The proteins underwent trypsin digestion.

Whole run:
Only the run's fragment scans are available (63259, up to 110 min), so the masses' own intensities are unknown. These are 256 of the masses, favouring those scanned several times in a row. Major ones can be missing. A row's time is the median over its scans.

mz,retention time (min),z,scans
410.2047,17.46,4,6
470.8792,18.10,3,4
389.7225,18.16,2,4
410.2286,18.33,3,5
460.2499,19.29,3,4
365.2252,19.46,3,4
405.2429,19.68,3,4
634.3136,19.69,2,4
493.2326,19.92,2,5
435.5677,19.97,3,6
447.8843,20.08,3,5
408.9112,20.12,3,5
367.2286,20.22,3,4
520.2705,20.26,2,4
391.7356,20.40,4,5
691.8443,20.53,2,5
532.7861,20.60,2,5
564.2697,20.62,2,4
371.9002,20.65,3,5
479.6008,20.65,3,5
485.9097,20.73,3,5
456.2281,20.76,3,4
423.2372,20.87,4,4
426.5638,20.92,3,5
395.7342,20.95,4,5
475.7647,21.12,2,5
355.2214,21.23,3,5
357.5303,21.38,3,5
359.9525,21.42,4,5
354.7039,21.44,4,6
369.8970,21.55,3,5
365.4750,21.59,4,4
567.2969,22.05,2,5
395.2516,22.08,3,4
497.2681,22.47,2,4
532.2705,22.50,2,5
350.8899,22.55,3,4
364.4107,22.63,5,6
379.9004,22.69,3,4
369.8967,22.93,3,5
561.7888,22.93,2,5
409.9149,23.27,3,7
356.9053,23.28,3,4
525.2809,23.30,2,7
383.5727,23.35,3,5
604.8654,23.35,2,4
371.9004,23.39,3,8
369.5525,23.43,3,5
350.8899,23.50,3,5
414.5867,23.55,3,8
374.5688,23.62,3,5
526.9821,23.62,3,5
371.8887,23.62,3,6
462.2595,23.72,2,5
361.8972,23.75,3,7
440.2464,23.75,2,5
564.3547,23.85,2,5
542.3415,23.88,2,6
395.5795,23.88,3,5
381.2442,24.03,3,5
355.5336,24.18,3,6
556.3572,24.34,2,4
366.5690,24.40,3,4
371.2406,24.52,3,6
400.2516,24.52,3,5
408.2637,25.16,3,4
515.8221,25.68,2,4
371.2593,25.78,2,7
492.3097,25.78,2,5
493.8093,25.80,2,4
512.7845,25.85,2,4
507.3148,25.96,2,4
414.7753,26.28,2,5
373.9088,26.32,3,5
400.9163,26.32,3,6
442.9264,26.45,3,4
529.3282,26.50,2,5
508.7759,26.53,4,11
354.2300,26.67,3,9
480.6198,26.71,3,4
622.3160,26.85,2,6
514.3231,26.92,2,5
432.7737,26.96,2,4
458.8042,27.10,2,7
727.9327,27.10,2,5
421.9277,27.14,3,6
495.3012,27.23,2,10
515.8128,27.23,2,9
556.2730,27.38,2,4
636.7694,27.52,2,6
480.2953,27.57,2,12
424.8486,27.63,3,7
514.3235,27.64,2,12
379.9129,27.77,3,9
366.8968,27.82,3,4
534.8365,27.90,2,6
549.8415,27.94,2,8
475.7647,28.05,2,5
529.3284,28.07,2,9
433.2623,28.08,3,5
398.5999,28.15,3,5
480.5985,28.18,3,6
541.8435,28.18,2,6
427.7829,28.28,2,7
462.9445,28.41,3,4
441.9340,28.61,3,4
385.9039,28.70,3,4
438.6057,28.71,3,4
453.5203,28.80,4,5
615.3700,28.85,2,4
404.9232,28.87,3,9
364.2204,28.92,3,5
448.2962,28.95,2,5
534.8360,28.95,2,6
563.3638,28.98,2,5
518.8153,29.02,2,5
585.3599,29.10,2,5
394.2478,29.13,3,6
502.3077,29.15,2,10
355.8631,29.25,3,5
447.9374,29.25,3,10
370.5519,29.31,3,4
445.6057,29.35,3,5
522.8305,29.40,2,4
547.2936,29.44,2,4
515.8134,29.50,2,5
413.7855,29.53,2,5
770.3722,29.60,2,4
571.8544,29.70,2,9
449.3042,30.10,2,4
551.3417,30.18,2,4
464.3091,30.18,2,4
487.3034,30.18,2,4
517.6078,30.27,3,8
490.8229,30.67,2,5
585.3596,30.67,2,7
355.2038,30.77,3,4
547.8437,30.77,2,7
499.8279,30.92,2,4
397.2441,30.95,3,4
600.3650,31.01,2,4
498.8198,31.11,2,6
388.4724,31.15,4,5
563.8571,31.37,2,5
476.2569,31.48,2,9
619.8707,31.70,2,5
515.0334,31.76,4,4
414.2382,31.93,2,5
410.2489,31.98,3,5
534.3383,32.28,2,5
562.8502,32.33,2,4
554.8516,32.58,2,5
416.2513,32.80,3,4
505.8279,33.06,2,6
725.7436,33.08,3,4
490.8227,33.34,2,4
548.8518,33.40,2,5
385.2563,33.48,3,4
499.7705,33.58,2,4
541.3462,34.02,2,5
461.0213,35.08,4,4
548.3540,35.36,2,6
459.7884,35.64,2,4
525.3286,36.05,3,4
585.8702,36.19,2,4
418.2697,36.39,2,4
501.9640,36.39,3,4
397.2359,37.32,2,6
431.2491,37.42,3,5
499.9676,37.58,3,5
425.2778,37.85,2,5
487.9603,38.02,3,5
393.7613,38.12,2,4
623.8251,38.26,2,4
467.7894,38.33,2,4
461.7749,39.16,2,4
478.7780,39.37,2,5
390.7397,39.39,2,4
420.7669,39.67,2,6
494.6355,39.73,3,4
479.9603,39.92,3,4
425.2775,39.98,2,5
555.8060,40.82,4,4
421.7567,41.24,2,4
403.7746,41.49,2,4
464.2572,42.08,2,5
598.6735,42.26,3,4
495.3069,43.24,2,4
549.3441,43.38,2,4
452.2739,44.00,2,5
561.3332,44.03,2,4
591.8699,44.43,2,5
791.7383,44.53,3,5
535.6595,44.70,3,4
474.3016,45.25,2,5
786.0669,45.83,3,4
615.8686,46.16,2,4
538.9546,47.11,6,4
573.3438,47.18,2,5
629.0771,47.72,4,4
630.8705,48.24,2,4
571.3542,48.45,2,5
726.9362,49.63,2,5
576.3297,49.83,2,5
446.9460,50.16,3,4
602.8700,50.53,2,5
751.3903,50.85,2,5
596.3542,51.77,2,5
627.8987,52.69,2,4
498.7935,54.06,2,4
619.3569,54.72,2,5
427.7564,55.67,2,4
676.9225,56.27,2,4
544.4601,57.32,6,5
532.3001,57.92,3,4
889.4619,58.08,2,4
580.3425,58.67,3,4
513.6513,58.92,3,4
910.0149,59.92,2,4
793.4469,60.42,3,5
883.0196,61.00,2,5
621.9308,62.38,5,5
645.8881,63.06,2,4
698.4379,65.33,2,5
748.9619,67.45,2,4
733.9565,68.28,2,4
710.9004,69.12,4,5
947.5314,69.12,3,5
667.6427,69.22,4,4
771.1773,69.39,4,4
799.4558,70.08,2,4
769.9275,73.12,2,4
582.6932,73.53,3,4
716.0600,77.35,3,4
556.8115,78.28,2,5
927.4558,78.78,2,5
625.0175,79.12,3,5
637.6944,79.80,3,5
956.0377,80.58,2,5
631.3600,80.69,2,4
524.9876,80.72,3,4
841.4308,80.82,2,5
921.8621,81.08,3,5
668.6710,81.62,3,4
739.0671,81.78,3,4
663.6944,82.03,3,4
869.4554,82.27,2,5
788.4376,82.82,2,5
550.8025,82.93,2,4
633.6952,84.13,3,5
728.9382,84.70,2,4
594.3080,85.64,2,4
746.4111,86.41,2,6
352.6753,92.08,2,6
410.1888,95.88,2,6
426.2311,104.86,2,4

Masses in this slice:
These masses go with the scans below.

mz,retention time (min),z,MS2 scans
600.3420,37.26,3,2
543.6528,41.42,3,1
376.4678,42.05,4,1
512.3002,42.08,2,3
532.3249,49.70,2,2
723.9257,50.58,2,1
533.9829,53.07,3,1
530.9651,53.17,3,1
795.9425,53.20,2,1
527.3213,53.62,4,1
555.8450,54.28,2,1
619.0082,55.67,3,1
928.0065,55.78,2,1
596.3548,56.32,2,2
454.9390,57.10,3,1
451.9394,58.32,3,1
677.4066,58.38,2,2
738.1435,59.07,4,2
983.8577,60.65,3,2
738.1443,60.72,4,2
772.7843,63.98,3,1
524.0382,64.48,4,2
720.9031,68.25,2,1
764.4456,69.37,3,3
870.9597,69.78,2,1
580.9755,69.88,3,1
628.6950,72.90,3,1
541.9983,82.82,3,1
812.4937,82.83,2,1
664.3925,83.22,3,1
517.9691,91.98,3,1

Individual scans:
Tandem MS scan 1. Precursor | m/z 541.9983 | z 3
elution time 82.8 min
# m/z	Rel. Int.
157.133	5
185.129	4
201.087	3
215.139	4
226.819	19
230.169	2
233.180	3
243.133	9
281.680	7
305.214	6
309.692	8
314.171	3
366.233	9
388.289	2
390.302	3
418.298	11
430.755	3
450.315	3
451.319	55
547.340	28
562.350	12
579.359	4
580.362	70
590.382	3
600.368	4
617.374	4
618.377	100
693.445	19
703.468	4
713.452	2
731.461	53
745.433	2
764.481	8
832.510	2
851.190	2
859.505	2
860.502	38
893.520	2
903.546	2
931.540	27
First choice: [+304.2071]-IEALEALEK[+304.2071] [99%]
Peaks accounted for: 157.13 (internal-AL-28), 185.13 (internal-AL), 201.09 (internal-EA), 215.14 (internal-LE-28), 243.13 (internal-LE), 281.68 (y2-18(2+)), 305.21 (cleaved tag), 314.17 (internal-EAL), 390.30 (a1), 418.30 (b1), 451.32 (y1), 547.34 (b2), 562.35 (y2-18), 580.36 (y2), 590.38 (a3), 600.37 (b3-18), 618.38 (b3), 693.45 (y3), 703.47 (a4), 713.45 (b4-18), 731.46 (b4), 764.48 (y4), 832.51 (a5), 860.50 (b5), 893.52 (y5), 903.55 (a6), 931.54 (b6)

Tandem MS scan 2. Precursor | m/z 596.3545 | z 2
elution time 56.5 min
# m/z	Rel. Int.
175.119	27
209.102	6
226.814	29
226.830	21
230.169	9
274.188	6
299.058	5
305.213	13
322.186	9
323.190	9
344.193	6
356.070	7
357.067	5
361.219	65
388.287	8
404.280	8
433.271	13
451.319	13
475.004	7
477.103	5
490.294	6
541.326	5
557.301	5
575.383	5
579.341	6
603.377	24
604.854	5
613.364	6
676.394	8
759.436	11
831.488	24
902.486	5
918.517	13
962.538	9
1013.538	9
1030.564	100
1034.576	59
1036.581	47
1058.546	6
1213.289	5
First choice: [+304.2071]-QGILDSVR [90%]; alternatively [+304.2071]-QGIIDSVR [5%]
The sequence fits with Ile and with Leu.
Fragments explained for the first candidate: 175.12 (y1), 274.19 (y2), 305.21 (cleaved tag), 344.19 (y3-17), 361.22 (y3), 433.27 (b1), 490.29 (b2), 575.38 (a3), 603.38 (b3), 759.44 (y7), 831.49 (b5), 918.52 (b6)

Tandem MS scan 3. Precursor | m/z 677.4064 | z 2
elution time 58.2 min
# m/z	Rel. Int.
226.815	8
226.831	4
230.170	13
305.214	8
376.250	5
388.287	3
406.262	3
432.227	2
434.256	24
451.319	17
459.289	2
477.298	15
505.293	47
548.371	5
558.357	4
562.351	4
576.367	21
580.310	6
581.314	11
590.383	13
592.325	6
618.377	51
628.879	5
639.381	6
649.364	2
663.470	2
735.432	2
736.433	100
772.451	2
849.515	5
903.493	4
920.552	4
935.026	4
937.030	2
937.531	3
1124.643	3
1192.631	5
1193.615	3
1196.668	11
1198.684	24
First choice: [+304.2071]-EAIPGMK[+304.2071] [99%]
Peaks accounted for: 305.21 (cleaved tag), 406.26 (a1), 434.26 (b1), 451.32 (y1), 477.30 (a2), 505.29 (b2), 590.38 (a3), 618.38 (b3), 639.38 (y3), 736.43 (y4), 772.45 (b5), 849.52 (y5), 903.49 (b6), 920.55 (y6)

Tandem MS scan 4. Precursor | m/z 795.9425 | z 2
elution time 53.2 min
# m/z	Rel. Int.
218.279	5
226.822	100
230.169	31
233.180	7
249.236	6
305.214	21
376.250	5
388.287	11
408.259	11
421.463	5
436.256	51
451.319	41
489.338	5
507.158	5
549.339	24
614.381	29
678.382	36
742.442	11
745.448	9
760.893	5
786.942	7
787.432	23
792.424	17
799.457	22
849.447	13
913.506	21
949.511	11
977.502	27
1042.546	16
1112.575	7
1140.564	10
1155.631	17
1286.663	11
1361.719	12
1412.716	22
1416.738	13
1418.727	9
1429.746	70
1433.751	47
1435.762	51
First choice: [+304.2071]-MIENGQYK[+304.2071] [99%]
Peaks accounted for: 305.21 (cleaved tag), 408.26 (a1), 436.26 (b1), 451.32 (y1), 549.34 (b2), 614.38 (y2), 678.38 (b3), 742.44 (y3), 786.94 (precursor-18(2+)), 787.43 (precursor-17(2+)), 792.42 (b4), 799.46 (y4), 849.45 (b5), 913.51 (y5), 949.51 (a6), 977.50 (b6), 1042.55 (y6), 1112.58 (a7), 1140.56 (b7), 1155.63 (y7)

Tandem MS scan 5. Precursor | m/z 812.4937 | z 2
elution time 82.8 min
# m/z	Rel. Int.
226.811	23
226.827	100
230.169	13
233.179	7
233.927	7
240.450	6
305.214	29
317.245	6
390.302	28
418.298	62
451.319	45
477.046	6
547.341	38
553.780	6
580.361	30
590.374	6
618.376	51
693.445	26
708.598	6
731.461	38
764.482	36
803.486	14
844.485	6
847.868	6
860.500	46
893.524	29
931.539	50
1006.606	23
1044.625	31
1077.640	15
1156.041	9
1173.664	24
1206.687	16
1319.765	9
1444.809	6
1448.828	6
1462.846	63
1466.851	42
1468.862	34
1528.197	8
The same neutral mass as scan 1, at another charge and at about the same time. Shared peaks include that scan's b4, b5, b6, y1, y2, y3, y4 and y5.
First choice: [+304.2071]-IEALEALEK[+304.2071] [99%]
Peaks accounted for: 305.21 (cleaved tag), 390.30 (a1), 418.30 (b1), 451.32 (y1), 547.34 (b2), 580.36 (y2), 618.38 (b3), 693.45 (y3), 731.46 (b4), 764.48 (y4), 803.49 (precursor-18(2+)), 860.50 (b5), 893.52 (y5), 931.54 (b6), 1006.61 (y6), 1044.63 (b7), 1077.64 (y7), 1173.66 (b8), 1206.69 (y8)

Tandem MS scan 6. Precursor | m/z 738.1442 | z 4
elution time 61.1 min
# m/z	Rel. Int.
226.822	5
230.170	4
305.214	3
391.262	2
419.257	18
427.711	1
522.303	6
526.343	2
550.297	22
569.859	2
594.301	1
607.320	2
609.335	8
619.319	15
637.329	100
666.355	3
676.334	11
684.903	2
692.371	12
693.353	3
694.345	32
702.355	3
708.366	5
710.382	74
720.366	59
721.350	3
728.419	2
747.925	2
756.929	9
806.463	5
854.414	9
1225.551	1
First choice: [+304.2071]-GK[+304.2071]GTVSTESGVLN[+0.9840]QQPYGFNTR [50%]; alternatively [+304.2071]-GK[+304.2071]GTVSTESGVLNQ[+0.9840]QPYGFNTR [20%]; alternatively [+304.2071]-GK[+304.2071]GTVSTESGVLNQQ[+0.9840]PYGFNTR [20%]
Too few site-determining ions to place the modification firmly.
Fragments explained for the first candidate: 305.21 (cleaved tag), 427.71 (y7(2+)), 526.34 (b5(2+)), 569.86 (b6(2+)), 594.30 (y5), 684.90 (b8(2+)), 728.42 (b9(2+)), 747.93 (b10-18(2+)), 756.93 (b10(2+)), 806.46 (b11(2+)), 854.41 (y7), 1225.55 (y10)

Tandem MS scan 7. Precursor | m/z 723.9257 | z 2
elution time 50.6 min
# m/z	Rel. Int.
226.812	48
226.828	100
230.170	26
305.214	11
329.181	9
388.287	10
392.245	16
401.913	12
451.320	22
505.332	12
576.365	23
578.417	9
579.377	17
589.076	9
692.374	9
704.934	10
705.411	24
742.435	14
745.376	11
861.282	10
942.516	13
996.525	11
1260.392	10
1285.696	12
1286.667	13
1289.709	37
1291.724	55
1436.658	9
First choice: [+304.2071]-SIAEYQK[+304.2071] [99%]
Peaks accounted for: 305.21 (cleaved tag), 392.25 (b1), 451.32 (y1), 505.33 (b2), 576.37 (b3), 579.38 (y2), 705.41 (b4), 742.44 (y3), 942.52 (y5), 996.53 (b6)

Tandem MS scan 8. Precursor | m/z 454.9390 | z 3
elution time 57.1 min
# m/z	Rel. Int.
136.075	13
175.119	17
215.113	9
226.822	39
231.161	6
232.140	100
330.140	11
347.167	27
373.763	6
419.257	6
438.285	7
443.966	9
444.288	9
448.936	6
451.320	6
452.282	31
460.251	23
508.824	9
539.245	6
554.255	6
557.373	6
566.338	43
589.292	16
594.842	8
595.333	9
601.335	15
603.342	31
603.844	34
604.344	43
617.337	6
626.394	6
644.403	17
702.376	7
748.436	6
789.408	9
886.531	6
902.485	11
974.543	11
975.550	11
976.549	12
First choice: [+304.2071]-RLSLELN[+0.9840]GR [99%]
Peaks accounted for: 175.12 (y1), 215.11 (y2-17), 231.16 (b1(2+)), 232.14 (y2), 330.14 (y3-17), 347.17 (y3), 448.94 (precursor-18(3+)), 452.28 (b5(2+)), 460.25 (y4), 508.82 (b6(2+)), 557.37 (b2-17), 566.34 (b7(2+)), 589.29 (y5), 594.84 (b8(2+)), 644.40 (b3-17), 702.38 (y6), 789.41 (y7), 886.53 (b5-17), 902.49 (y8)

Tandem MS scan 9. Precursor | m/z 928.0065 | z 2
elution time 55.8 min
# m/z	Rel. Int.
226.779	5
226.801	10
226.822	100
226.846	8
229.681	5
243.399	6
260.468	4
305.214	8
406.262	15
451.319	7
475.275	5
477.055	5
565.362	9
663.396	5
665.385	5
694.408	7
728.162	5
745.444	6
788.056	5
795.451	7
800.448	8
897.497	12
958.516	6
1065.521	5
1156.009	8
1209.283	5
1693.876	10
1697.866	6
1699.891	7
First choice: [+304.2071]-TIGSAYYTENK[+304.2071] [99%]
Peaks accounted for: 305.21 (cleaved tag), 406.26 (b1), 451.32 (y1), 565.36 (y2), 663.40 (b4), 694.41 (y3), 795.45 (y4), 897.50 (b6), 958.52 (y5)

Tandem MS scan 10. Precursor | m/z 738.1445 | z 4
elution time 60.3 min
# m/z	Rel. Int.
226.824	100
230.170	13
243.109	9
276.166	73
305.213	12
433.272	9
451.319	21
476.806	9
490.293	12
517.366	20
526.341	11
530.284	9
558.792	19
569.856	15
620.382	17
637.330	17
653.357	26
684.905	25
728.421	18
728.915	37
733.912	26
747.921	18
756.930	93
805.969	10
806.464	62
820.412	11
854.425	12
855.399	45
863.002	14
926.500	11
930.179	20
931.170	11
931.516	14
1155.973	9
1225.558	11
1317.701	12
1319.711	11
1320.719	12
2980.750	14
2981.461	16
First choice: [+304.2071]-GK[+304.2071]GTVSTESGVLNQQPYGFN[+0.9840]TR [95%]
Peaks accounted for: 243.11 (internal-NQ), 276.17 (y2), 305.21 (cleaved tag), 476.81 (b4(2+)), 526.34 (b5(2+)), 569.86 (b6(2+)), 620.38 (b7(2+)), 684.91 (b8(2+)), 728.42 (b9(2+)), 747.92 (b10-18(2+)), 756.93 (b10(2+)), 806.46 (b11(2+)), 855.40 (y7), 863.00 (b12(2+)), 1225.56 (y10)

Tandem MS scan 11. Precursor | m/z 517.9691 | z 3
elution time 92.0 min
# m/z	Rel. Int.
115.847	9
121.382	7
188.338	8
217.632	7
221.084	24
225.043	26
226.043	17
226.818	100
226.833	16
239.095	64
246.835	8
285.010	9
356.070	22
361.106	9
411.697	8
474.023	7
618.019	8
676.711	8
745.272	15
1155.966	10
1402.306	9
First choice: unknown

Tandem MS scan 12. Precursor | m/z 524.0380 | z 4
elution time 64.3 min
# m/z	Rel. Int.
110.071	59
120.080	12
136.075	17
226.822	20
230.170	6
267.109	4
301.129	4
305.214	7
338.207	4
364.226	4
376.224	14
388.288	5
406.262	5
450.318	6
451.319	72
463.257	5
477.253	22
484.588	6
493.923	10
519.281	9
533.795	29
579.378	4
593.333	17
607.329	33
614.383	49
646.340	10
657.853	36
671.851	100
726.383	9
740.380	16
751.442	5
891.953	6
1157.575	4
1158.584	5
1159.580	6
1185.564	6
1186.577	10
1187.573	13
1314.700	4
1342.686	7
First choice: [+304.2071]-TFRDELFEHYK[+304.2071] [99%]
Peaks accounted for: 110.07 (immonium H), 120.08 (immonium F), 136.08 (immonium Y), 267.11 (internal-EH), 301.13 (internal-HY), 305.21 (cleaved tag), 376.22 (y3(2+)), 406.26 (b1), 451.32 (y1), 477.25 (b5(2+)), 493.92 (b9(3+)), 533.80 (b6(2+)), 607.33 (b7(2+)), 614.38 (y2), 671.85 (b8(2+)), 740.38 (b9(2+)), 751.44 (y3), 1314.70 (a8), 1342.69 (b8)

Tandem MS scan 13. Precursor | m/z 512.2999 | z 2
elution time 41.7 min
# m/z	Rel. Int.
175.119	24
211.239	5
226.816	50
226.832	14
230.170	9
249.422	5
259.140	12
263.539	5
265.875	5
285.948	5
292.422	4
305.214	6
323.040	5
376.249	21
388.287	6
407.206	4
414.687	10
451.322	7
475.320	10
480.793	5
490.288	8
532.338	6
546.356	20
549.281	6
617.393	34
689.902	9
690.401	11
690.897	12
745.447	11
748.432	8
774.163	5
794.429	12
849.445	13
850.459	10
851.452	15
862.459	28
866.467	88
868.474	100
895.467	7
First choice: [+304.2071]-AVAAMTR [99%]
Peaks accounted for: 175.12 (y1), 259.14 (y2-17), 305.21 (cleaved tag), 376.25 (b1), 407.21 (y3), 475.32 (b2), 546.36 (b3), 549.28 (y5), 617.39 (b4), 748.43 (b5)

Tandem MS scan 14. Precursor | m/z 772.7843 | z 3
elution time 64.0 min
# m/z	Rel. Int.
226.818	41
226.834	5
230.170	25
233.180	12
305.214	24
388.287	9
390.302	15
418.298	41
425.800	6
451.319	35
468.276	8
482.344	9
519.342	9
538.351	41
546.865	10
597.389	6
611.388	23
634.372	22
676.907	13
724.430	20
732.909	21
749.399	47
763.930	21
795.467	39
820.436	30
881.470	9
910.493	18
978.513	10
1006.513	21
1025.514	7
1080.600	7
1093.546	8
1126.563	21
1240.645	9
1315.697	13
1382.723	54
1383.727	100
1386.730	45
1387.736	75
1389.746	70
First choice: none found
Part of the spectrum fits: [+304.2071]-LTDDAWSK[+304.2071]/2 at m/z 772.43, with 451.32 (y1), 519.34 (b2), 538.35 (y2), 634.37 (b3), 724.43 (y3), 749.40 (b4), 795.47 (y4), 820.44 (b5), 910.49 (y5), 1006.51 (b6), 1093.55 (b7), 1126.56 (y7)

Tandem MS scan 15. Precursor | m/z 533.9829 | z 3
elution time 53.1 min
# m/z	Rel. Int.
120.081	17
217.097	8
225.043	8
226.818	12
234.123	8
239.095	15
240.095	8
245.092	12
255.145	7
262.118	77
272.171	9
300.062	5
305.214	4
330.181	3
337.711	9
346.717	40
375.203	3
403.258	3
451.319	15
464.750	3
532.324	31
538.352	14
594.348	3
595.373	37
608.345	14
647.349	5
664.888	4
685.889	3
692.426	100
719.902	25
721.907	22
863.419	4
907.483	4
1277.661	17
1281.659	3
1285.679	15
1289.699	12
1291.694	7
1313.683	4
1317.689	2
First choice: [+304.2071]-K[+304.2071]SEDFIPR [99%]
Peaks accounted for: 120.08 (immonium F), 255.15 (y2-17), 272.17 (y2), 305.21 (cleaved tag), 532.32 (y4), 608.35 (b5(2+)), 647.35 (y5), 664.89 (b6(2+)), 863.42 (y7)

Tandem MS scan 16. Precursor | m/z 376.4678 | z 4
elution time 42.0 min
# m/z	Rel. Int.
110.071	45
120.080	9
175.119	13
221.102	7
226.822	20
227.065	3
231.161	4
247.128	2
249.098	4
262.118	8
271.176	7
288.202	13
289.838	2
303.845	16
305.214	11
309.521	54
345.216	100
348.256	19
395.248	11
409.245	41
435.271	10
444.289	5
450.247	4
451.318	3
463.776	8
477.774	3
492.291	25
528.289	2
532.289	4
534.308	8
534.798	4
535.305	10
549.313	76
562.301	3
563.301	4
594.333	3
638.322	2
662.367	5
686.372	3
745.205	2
First choice: [+304.2071]-RLDQHGGFIR [99%]
Peaks accounted for: 110.07 (immonium H), 120.08 (immonium F), 175.12 (y1), 231.16 (b1(2+)), 262.12 (internal-GGF), 271.18 (y2-17), 288.20 (y2), 305.21 (cleaved tag), 345.22 (b3(2+)), 409.25 (b4(2+)), 435.27 (y3), 477.77 (b5(2+)), 492.29 (y4), 532.29 (y5-17), 534.80 (b7(2+)), 549.31 (y5), 686.37 (y6)

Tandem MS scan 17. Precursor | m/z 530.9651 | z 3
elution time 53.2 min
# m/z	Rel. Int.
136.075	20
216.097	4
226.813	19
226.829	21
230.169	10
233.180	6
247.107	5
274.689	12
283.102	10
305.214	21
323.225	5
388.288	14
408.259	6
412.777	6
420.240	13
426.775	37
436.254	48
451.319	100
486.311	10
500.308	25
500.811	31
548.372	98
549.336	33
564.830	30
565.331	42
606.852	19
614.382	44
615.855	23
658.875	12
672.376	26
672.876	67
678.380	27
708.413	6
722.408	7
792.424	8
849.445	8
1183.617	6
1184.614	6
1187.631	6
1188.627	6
The same neutral mass as scan 4, in a different charge state and at about the same time. Recurring here: scan 4's b1, b2, b3, b4, b5, y1 and y2.
First choice: [+304.2071]-MIENGQYK[+304.2071] [99%]
Peaks accounted for: 136.08 (immonium Y), 305.21 (cleaved tag), 408.26 (a1), 436.25 (b1), 451.32 (y1), 549.34 (b2), 614.38 (y2), 678.38 (b3), 792.42 (b4), 849.45 (b5)

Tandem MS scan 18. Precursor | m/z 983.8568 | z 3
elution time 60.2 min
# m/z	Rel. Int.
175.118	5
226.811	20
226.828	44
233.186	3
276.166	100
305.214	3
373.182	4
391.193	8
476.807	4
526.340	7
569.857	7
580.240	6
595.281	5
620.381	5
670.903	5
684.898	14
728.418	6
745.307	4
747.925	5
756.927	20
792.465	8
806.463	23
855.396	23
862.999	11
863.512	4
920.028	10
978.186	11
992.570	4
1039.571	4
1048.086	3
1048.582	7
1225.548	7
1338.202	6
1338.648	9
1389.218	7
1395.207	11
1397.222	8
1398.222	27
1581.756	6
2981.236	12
Same neutral mass as scan 10, at another charge and at about the same time. Recurring here: that scan's b8(2+), b9(2+), b10(2+), b11(2+), b12(2+), y2, y7 and y10.
First choice: [+304.2071]-GK[+304.2071]GTVSTESGVLNQQPYGFN[+0.9840]TR [99%]
Peaks accounted for: 175.12 (y1), 276.17 (y2), 305.21 (cleaved tag), 373.18 (y3-18), 391.19 (y3), 476.81 (b4(2+)), 526.34 (b5(2+)), 569.86 (b6(2+)), 580.24 (internal-PYGFN[+0.9840]), 595.28 (y5), 620.38 (b7(2+)), 684.90 (b8(2+)), 728.42 (b9(2+)), 747.93 (b10-18(2+)), 756.93 (b10(2+)), 806.46 (b11(2+)), 855.40 (y7), 863.00 (b12(2+)), 920.03 (b13(2+)), 978.19 (precursor-17(3+)), 1039.57 (b15-17(2+)), 1048.09 (b15(2+)), 1048.58 (b15(2+) iso1), 1225.55 (y10), 1338.65 (y11), 1581.76 (y14)

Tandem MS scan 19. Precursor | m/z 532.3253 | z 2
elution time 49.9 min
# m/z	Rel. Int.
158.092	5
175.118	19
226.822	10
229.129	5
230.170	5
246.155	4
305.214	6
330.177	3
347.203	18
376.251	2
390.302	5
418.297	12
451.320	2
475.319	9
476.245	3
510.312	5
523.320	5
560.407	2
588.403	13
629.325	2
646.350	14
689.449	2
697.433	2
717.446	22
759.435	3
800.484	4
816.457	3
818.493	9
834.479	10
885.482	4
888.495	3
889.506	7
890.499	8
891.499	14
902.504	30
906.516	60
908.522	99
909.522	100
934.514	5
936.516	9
First choice: [+304.2071]-IGLETAR [95%]
Peaks accounted for: 158.09 (y1-17), 175.12 (y1), 229.13 (y2-17), 246.16 (y2), 305.21 (cleaved tag), 330.18 (y3-17), 347.20 (y3), 390.30 (a1), 418.30 (b1), 475.32 (b2), 476.25 (y4), 523.32 (precursor-18(2+)), 560.41 (a3), 588.40 (b3), 629.33 (y6-17), 646.35 (y6), 689.45 (a4), 717.45 (b4), 800.48 (b5-18), 818.49 (b5)

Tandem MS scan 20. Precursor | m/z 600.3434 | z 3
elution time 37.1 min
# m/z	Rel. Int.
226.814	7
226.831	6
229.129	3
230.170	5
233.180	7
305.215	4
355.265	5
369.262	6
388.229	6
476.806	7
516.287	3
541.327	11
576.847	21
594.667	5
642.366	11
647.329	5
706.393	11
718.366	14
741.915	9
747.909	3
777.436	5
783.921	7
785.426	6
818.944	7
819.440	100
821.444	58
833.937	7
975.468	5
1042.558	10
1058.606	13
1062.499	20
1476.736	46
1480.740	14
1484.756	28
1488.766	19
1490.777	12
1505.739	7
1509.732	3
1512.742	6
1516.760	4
First choice: [+304.2071]-K[+304.2071]SQEAMQAAAR [99%]
Peaks accounted for: 229.13 (y2-17), 305.22 (cleaved tag), 369.26 (b1(2+)), 388.23 (y4), 476.81 (b3(2+)), 516.29 (y5), 541.33 (b4(2+)), 576.85 (b5(2+)), 594.67 (precursor-17(3+)), 642.37 (b6(2+)), 647.33 (y6), 706.39 (b7(2+)), 718.37 (y7), 741.92 (b8(2+)), 777.44 (b9(2+)), 975.47 (y9), 1062.50 (y10)

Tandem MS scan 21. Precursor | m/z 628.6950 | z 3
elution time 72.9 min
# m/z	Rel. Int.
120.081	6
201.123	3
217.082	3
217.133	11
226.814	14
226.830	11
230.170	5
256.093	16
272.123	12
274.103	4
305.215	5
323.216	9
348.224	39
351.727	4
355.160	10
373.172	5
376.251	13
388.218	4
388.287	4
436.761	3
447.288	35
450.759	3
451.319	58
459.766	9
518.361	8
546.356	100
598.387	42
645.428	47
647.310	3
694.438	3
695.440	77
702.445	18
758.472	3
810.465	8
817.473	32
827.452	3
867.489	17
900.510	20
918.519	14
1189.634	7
First choice: [+304.2071]-AAVVGDTVGDPFK[+304.2071] [99%]
Peaks accounted for: 120.08 (immonium F), 201.12 (internal-TV), 217.08 (internal-DT), 256.09 (internal-GDT-18), 272.12 (internal-VGD), 274.10 (internal-GDT), 305.22 (cleaved tag), 348.22 (y3(2+)), 373.17 (internal-VGDT), 376.25 (b1), 447.29 (b2), 451.32 (y1), 518.36 (a3), 546.36 (b3), 598.39 (y2), 645.43 (b4), 695.44 (y3), 702.45 (b5), 810.47 (y4), 817.47 (b6), 867.49 (y5), 900.51 (b7-18), 918.52 (b7), 1189.63 (b10)

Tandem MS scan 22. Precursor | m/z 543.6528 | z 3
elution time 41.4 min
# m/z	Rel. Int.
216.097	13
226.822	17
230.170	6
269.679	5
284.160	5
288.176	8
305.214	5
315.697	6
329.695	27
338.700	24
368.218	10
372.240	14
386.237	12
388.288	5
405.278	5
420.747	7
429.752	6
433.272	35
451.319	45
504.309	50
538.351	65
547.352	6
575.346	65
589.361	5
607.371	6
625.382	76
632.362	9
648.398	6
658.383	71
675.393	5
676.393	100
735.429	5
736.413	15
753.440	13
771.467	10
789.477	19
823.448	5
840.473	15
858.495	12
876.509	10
First choice: [+304.2071]-QAATLSQSSK[+304.2071] [99%]
Peaks accounted for: 216.10 (internal-SQ), 269.68 (y2(2+)), 305.21 (cleaved tag), 368.22 (y4-18(2+)), 405.28 (a1), 433.27 (b1), 451.32 (y1), 504.31 (b2), 538.35 (y2), 547.35 (a3), 575.35 (b3), 607.37 (y3-18), 625.38 (y3), 648.40 (a4), 658.38 (b4-18), 676.39 (b4), 735.43 (y4-18), 736.41 (y4-17), 753.44 (y4), 771.47 (b5-18), 789.48 (b5), 823.45 (y5-17), 840.47 (y5), 858.50 (b6-18), 876.51 (b6)

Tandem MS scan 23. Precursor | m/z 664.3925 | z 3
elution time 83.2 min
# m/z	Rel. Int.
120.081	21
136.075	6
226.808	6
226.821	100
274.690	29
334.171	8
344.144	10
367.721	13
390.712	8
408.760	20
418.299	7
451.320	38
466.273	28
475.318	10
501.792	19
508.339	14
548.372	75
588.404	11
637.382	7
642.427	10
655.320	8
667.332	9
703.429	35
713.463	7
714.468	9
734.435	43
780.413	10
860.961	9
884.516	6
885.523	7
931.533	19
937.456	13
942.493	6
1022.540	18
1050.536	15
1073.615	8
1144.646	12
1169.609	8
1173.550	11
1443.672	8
First choice: [+304.2071]-LGLDLDAAALPEGK[+304.2071] [99%]
Peaks accounted for: 344.14 (internal-DLD), 367.72 (y4(2+)), 418.30 (b1), 451.32 (y1), 475.32 (b2), 508.34 (y2), 588.40 (b3), 637.38 (y3), 703.43 (b4), 734.44 (y4), 931.53 (b6), 1073.62 (b8), 1144.65 (b9)

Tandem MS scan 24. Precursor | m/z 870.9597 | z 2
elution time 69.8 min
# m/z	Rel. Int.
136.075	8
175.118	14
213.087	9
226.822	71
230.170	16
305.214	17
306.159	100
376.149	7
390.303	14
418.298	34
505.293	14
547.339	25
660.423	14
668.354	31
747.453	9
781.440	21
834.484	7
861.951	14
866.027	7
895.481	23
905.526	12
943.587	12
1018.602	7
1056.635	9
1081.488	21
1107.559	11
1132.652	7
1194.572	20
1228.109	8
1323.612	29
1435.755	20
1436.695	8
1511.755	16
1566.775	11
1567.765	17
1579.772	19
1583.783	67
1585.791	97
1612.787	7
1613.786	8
First choice: [+304.2071]-IEISSALNSTDMR [99%]
Peaks accounted for: 175.12 (y1), 305.21 (cleaved tag), 306.16 (y2), 390.30 (a1), 418.30 (b1), 547.34 (b2), 660.42 (b3), 747.45 (b4), 834.48 (b5), 861.95 (precursor-18(2+)), 905.53 (b6), 1018.60 (b7), 1081.49 (y10), 1132.65 (b8), 1194.57 (y11), 1323.61 (y12), 1435.76 (b11)

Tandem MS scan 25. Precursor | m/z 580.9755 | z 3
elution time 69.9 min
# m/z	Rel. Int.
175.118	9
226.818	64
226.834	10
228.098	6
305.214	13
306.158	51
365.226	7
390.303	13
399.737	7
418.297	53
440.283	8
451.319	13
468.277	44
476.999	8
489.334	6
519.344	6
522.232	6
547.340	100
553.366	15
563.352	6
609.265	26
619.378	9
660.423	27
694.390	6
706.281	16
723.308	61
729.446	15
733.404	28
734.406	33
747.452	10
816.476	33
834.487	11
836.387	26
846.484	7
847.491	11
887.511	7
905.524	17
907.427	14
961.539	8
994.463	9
Same neutral mass as scan 24, at another charge and at about the same time. Recurring here: that scan's b1, b2, b3, b4, b5, b6, y1 and y2.
First choice: [+304.2071]-IEISSALNSTDMR [99%]
Peaks accounted for: 175.12 (y1), 305.21 (cleaved tag), 306.16 (y2), 390.30 (a1), 418.30 (b1), 519.34 (a2), 522.23 (y4), 547.34 (b2), 609.27 (y5), 660.42 (b3), 706.28 (y6-17), 723.31 (y6), 729.45 (b4-18), 747.45 (b4), 816.48 (b5-18), 834.49 (b5), 836.39 (y7), 887.51 (b6-18), 905.52 (b6), 907.43 (y8), 994.46 (y9)

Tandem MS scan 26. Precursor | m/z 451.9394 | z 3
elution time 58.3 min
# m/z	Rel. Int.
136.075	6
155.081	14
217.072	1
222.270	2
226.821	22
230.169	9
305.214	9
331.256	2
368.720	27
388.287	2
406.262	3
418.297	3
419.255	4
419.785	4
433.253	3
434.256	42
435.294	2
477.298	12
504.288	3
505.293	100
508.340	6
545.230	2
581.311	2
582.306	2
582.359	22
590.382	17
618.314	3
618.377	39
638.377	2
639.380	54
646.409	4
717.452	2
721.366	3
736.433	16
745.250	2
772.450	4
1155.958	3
Same neutral mass as scan 3, at another charge and at about the same time. Recurring here: that scan's b1, b2, b3, b5, y3 and y4.
First choice: [+304.2071]-EAIPGMK[+304.2071] [99%]
Peaks accounted for: 155.08 (internal-PG), 305.21 (cleaved tag), 368.72 (y4(2+)), 406.26 (a1), 434.26 (b1), 477.30 (a2), 505.29 (b2), 582.36 (y2), 590.38 (a3), 618.38 (b3), 639.38 (y3), 736.43 (y4), 772.45 (b5)

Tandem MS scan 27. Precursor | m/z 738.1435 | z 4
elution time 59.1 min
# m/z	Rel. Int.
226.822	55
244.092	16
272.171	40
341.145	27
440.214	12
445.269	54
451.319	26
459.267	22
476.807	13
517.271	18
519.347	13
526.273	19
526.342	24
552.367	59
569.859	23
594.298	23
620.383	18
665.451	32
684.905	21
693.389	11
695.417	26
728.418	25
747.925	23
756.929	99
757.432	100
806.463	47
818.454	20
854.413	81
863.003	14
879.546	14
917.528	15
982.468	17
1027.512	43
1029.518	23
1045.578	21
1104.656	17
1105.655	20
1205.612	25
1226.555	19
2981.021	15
Same neutral mass as scan 18, in a different charge state. A modification may sit on another residue here, which would move the fragments between the two sites. Shared peaks include that scan's b5(2+), b6(2+), b7(2+), b8(2+), b9(2+), b10(2+), b11(2+) and b12(2+).
First choice: [+304.2071]-GK[+304.2071]GTVSTESGVLN[+0.9840]QQPYGFNTR [55%]; alternatively [+304.2071]-GK[+304.2071]GTVSTESGVLNQ[+0.9840]QPYGFNTR [35%]
Too few site-determining ions to place the modification firmly.
Fragments explained for the first candidate: 476.81 (b4(2+)), 526.34 (b5(2+)), 569.86 (b6(2+)), 594.30 (y5), 620.38 (b7(2+)), 684.91 (b8(2+)), 728.42 (b9(2+)), 747.93 (b10-18(2+)), 756.93 (b10(2+)), 757.43 (b10(2+) iso1), 806.46 (b11(2+)), 854.41 (y7), 863.00 (b12(2+)), 982.47 (y8)

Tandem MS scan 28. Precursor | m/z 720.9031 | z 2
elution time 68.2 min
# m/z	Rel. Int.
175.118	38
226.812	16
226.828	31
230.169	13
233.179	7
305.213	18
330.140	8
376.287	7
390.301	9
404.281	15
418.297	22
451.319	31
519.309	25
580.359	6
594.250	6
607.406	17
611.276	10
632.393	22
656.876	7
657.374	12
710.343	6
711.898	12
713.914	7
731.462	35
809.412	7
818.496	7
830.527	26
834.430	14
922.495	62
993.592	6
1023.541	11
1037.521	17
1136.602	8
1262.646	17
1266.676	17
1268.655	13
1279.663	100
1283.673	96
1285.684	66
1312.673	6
First choice: [+304.2071]-VDLVVYTGDR [99%]
Peaks accounted for: 175.12 (y1), 305.21 (cleaved tag), 330.14 (y3-17), 376.29 (a1), 404.28 (b1), 519.31 (b2), 594.25 (y5-17), 611.28 (y5), 632.39 (b3), 710.34 (y6), 711.90 (precursor-18(2+)), 731.46 (b4), 809.41 (y7), 830.53 (b5), 922.50 (y8), 993.59 (b6), 1037.52 (y9), 1266.68 (b9)

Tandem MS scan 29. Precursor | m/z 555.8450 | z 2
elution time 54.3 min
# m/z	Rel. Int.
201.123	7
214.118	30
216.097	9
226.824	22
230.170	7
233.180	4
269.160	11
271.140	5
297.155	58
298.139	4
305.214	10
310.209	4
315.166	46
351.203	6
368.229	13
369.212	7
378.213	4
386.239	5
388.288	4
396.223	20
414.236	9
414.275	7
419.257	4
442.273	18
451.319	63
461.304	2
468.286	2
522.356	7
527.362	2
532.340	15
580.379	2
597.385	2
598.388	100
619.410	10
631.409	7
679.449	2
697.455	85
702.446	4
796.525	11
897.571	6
First choice: VNTVVFK[+304.2071] [99%]
Peaks accounted for: 201.12 (internal-TV), 214.12 (b2), 216.10 (internal-NT), 297.16 (b3-18), 298.14 (b3-17), 305.21 (cleaved tag), 315.17 (b3), 386.24 (a4), 396.22 (b4-18), 414.24 (b4), 451.32 (y1), 580.38 (y2-18), 598.39 (y2), 679.45 (y3-18), 697.46 (y3), 796.53 (y4), 897.57 (y5)

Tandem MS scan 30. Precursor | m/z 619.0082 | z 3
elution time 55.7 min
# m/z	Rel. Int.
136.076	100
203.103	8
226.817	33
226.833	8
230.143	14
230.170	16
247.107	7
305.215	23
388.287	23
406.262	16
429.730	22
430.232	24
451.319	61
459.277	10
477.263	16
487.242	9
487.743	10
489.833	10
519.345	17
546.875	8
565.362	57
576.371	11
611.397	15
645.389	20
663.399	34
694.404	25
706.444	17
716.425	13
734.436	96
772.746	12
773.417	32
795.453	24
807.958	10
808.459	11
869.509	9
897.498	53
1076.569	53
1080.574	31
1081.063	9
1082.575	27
The same neutral mass as scan 9, in a different charge state and at about the same time. The peaks in common include scan 9's b1, b4, b6, y1, y2, y3 and y4.
First choice: [+304.2071]-TIGSAYYTENK[+304.2071] [99%]
Peaks accounted for: 136.08 (immonium Y), 305.22 (cleaved tag), 406.26 (b1), 451.32 (y1), 519.35 (b2), 565.36 (y2), 576.37 (b3), 645.39 (b4-18), 663.40 (b4), 694.40 (y3), 706.44 (a5), 716.43 (b5-18), 734.44 (b5), 795.45 (y4), 869.51 (a6), 897.50 (b6)

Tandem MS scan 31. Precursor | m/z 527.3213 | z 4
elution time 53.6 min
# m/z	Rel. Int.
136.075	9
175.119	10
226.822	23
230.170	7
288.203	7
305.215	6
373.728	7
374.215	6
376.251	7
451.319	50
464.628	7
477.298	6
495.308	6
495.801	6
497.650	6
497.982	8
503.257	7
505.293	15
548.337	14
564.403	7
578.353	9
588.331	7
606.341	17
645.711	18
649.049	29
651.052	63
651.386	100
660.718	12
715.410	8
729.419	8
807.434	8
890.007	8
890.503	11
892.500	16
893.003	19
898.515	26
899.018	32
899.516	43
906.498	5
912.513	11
First choice: [+304.2071]-VRGEVNK[+304.2071]VIEQAR [90%]
Peaks accounted for: 175.12 (y1), 305.22 (cleaved tag), 373.73 (b4(2+)), 374.22 (y3), 464.63 (b7(3+)), 497.65 (b8(3+)), 497.98 (b8(3+) iso1), 503.26 (y4), 578.35 (b10(3+)), 715.41 (y6), 729.42 (b4-17)

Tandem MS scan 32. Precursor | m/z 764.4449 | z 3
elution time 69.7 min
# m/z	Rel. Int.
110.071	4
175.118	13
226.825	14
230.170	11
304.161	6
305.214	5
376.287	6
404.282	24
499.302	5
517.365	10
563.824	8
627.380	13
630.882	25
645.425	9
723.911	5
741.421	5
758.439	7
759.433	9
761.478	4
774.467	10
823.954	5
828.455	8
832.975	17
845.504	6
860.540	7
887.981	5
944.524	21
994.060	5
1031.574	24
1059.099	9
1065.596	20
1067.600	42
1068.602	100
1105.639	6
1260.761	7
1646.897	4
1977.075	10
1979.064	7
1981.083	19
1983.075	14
First choice: [+304.2071]-VLQEAADK[+304.2071]SNPLIER [99%]
Peaks accounted for: 175.12 (y1), 304.16 (y2), 305.21 (cleaved tag), 376.29 (a1), 404.28 (b1), 517.37 (b2), 627.38 (y5), 630.88 (y8(2+)), 645.43 (b3), 723.91 (y10(2+)), 741.42 (y6), 758.44 (precursor-18(3+)), 759.43 (y11(2+)), 774.47 (b4), 823.95 (y12(2+)), 828.46 (y7), 832.98 (b10(2+)), 845.50 (b5), 887.98 (y13(2+)), 944.52 (y14(2+)), 1031.57 (b7), 1059.10 (b14(2+)), 1260.76 (y8), 1646.90 (y12)

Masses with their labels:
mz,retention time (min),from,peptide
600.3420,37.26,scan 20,[+304.2071]-K[+304.2071]SQEAMQAAAR
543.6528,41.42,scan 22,[+304.2071]-QAATLSQSSK[+304.2071]
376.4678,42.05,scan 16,[+304.2071]-RLDQHGGFIR
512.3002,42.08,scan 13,[+304.2071]-AVAAMTR
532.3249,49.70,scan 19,[+304.2071]-IGLETAR
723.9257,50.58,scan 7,[+304.2071]-SIAEYQK[+304.2071]
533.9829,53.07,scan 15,[+304.2071]-K[+304.2071]SEDFIPR
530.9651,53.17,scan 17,[+304.2071]-MIENGQYK[+304.2071]
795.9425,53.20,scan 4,[+304.2071]-MIENGQYK[+304.2071]
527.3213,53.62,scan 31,[+304.2071]-VRGEVNK[+304.2071]VIEQAR
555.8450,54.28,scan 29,VNTVVFK[+304.2071]
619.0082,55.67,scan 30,[+304.2071]-TIGSAYYTENK[+304.2071]
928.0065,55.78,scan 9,[+304.2071]-TIGSAYYTENK[+304.2071]
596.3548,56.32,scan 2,[+304.2071]-QGILDSVR
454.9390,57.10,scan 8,[+304.2071]-RLSLELN[+0.9840]GR
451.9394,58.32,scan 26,[+304.2071]-EAIPGMK[+304.2071]
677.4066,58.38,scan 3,[+304.2071]-EAIPGMK[+304.2071]
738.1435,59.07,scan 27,[+304.2071]-GK[+304.2071]GTVSTESGVLN[+0.9840]QQPYGFNTR (site uncertain)
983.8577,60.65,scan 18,[+304.2071]-GK[+304.2071]GTVSTESGVLNQQPYGFN[+0.9840]TR
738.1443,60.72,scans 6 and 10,[+304.2071]-GK[+304.2071]GTVSTESGVLNQQPYGFN[+0.9840]TR
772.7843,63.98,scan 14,unknown
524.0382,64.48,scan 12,[+304.2071]-TFRDELFEHYK[+304.2071]
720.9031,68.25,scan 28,[+304.2071]-VDLVVYTGDR
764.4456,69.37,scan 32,[+304.2071]-VLQEAADK[+304.2071]SNPLIER
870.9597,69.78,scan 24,[+304.2071]-IEISSALNSTDMR
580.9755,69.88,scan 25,[+304.2071]-IEISSALNSTDMR
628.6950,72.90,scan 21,[+304.2071]-AAVVGDTVGDPFK[+304.2071]
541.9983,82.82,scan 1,[+304.2071]-IEALEALEK[+304.2071]
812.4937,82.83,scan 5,[+304.2071]-IEALEALEK[+304.2071]
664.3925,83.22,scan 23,[+304.2071]-LGLDLDAAALPEGK[+304.2071]
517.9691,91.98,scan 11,unknown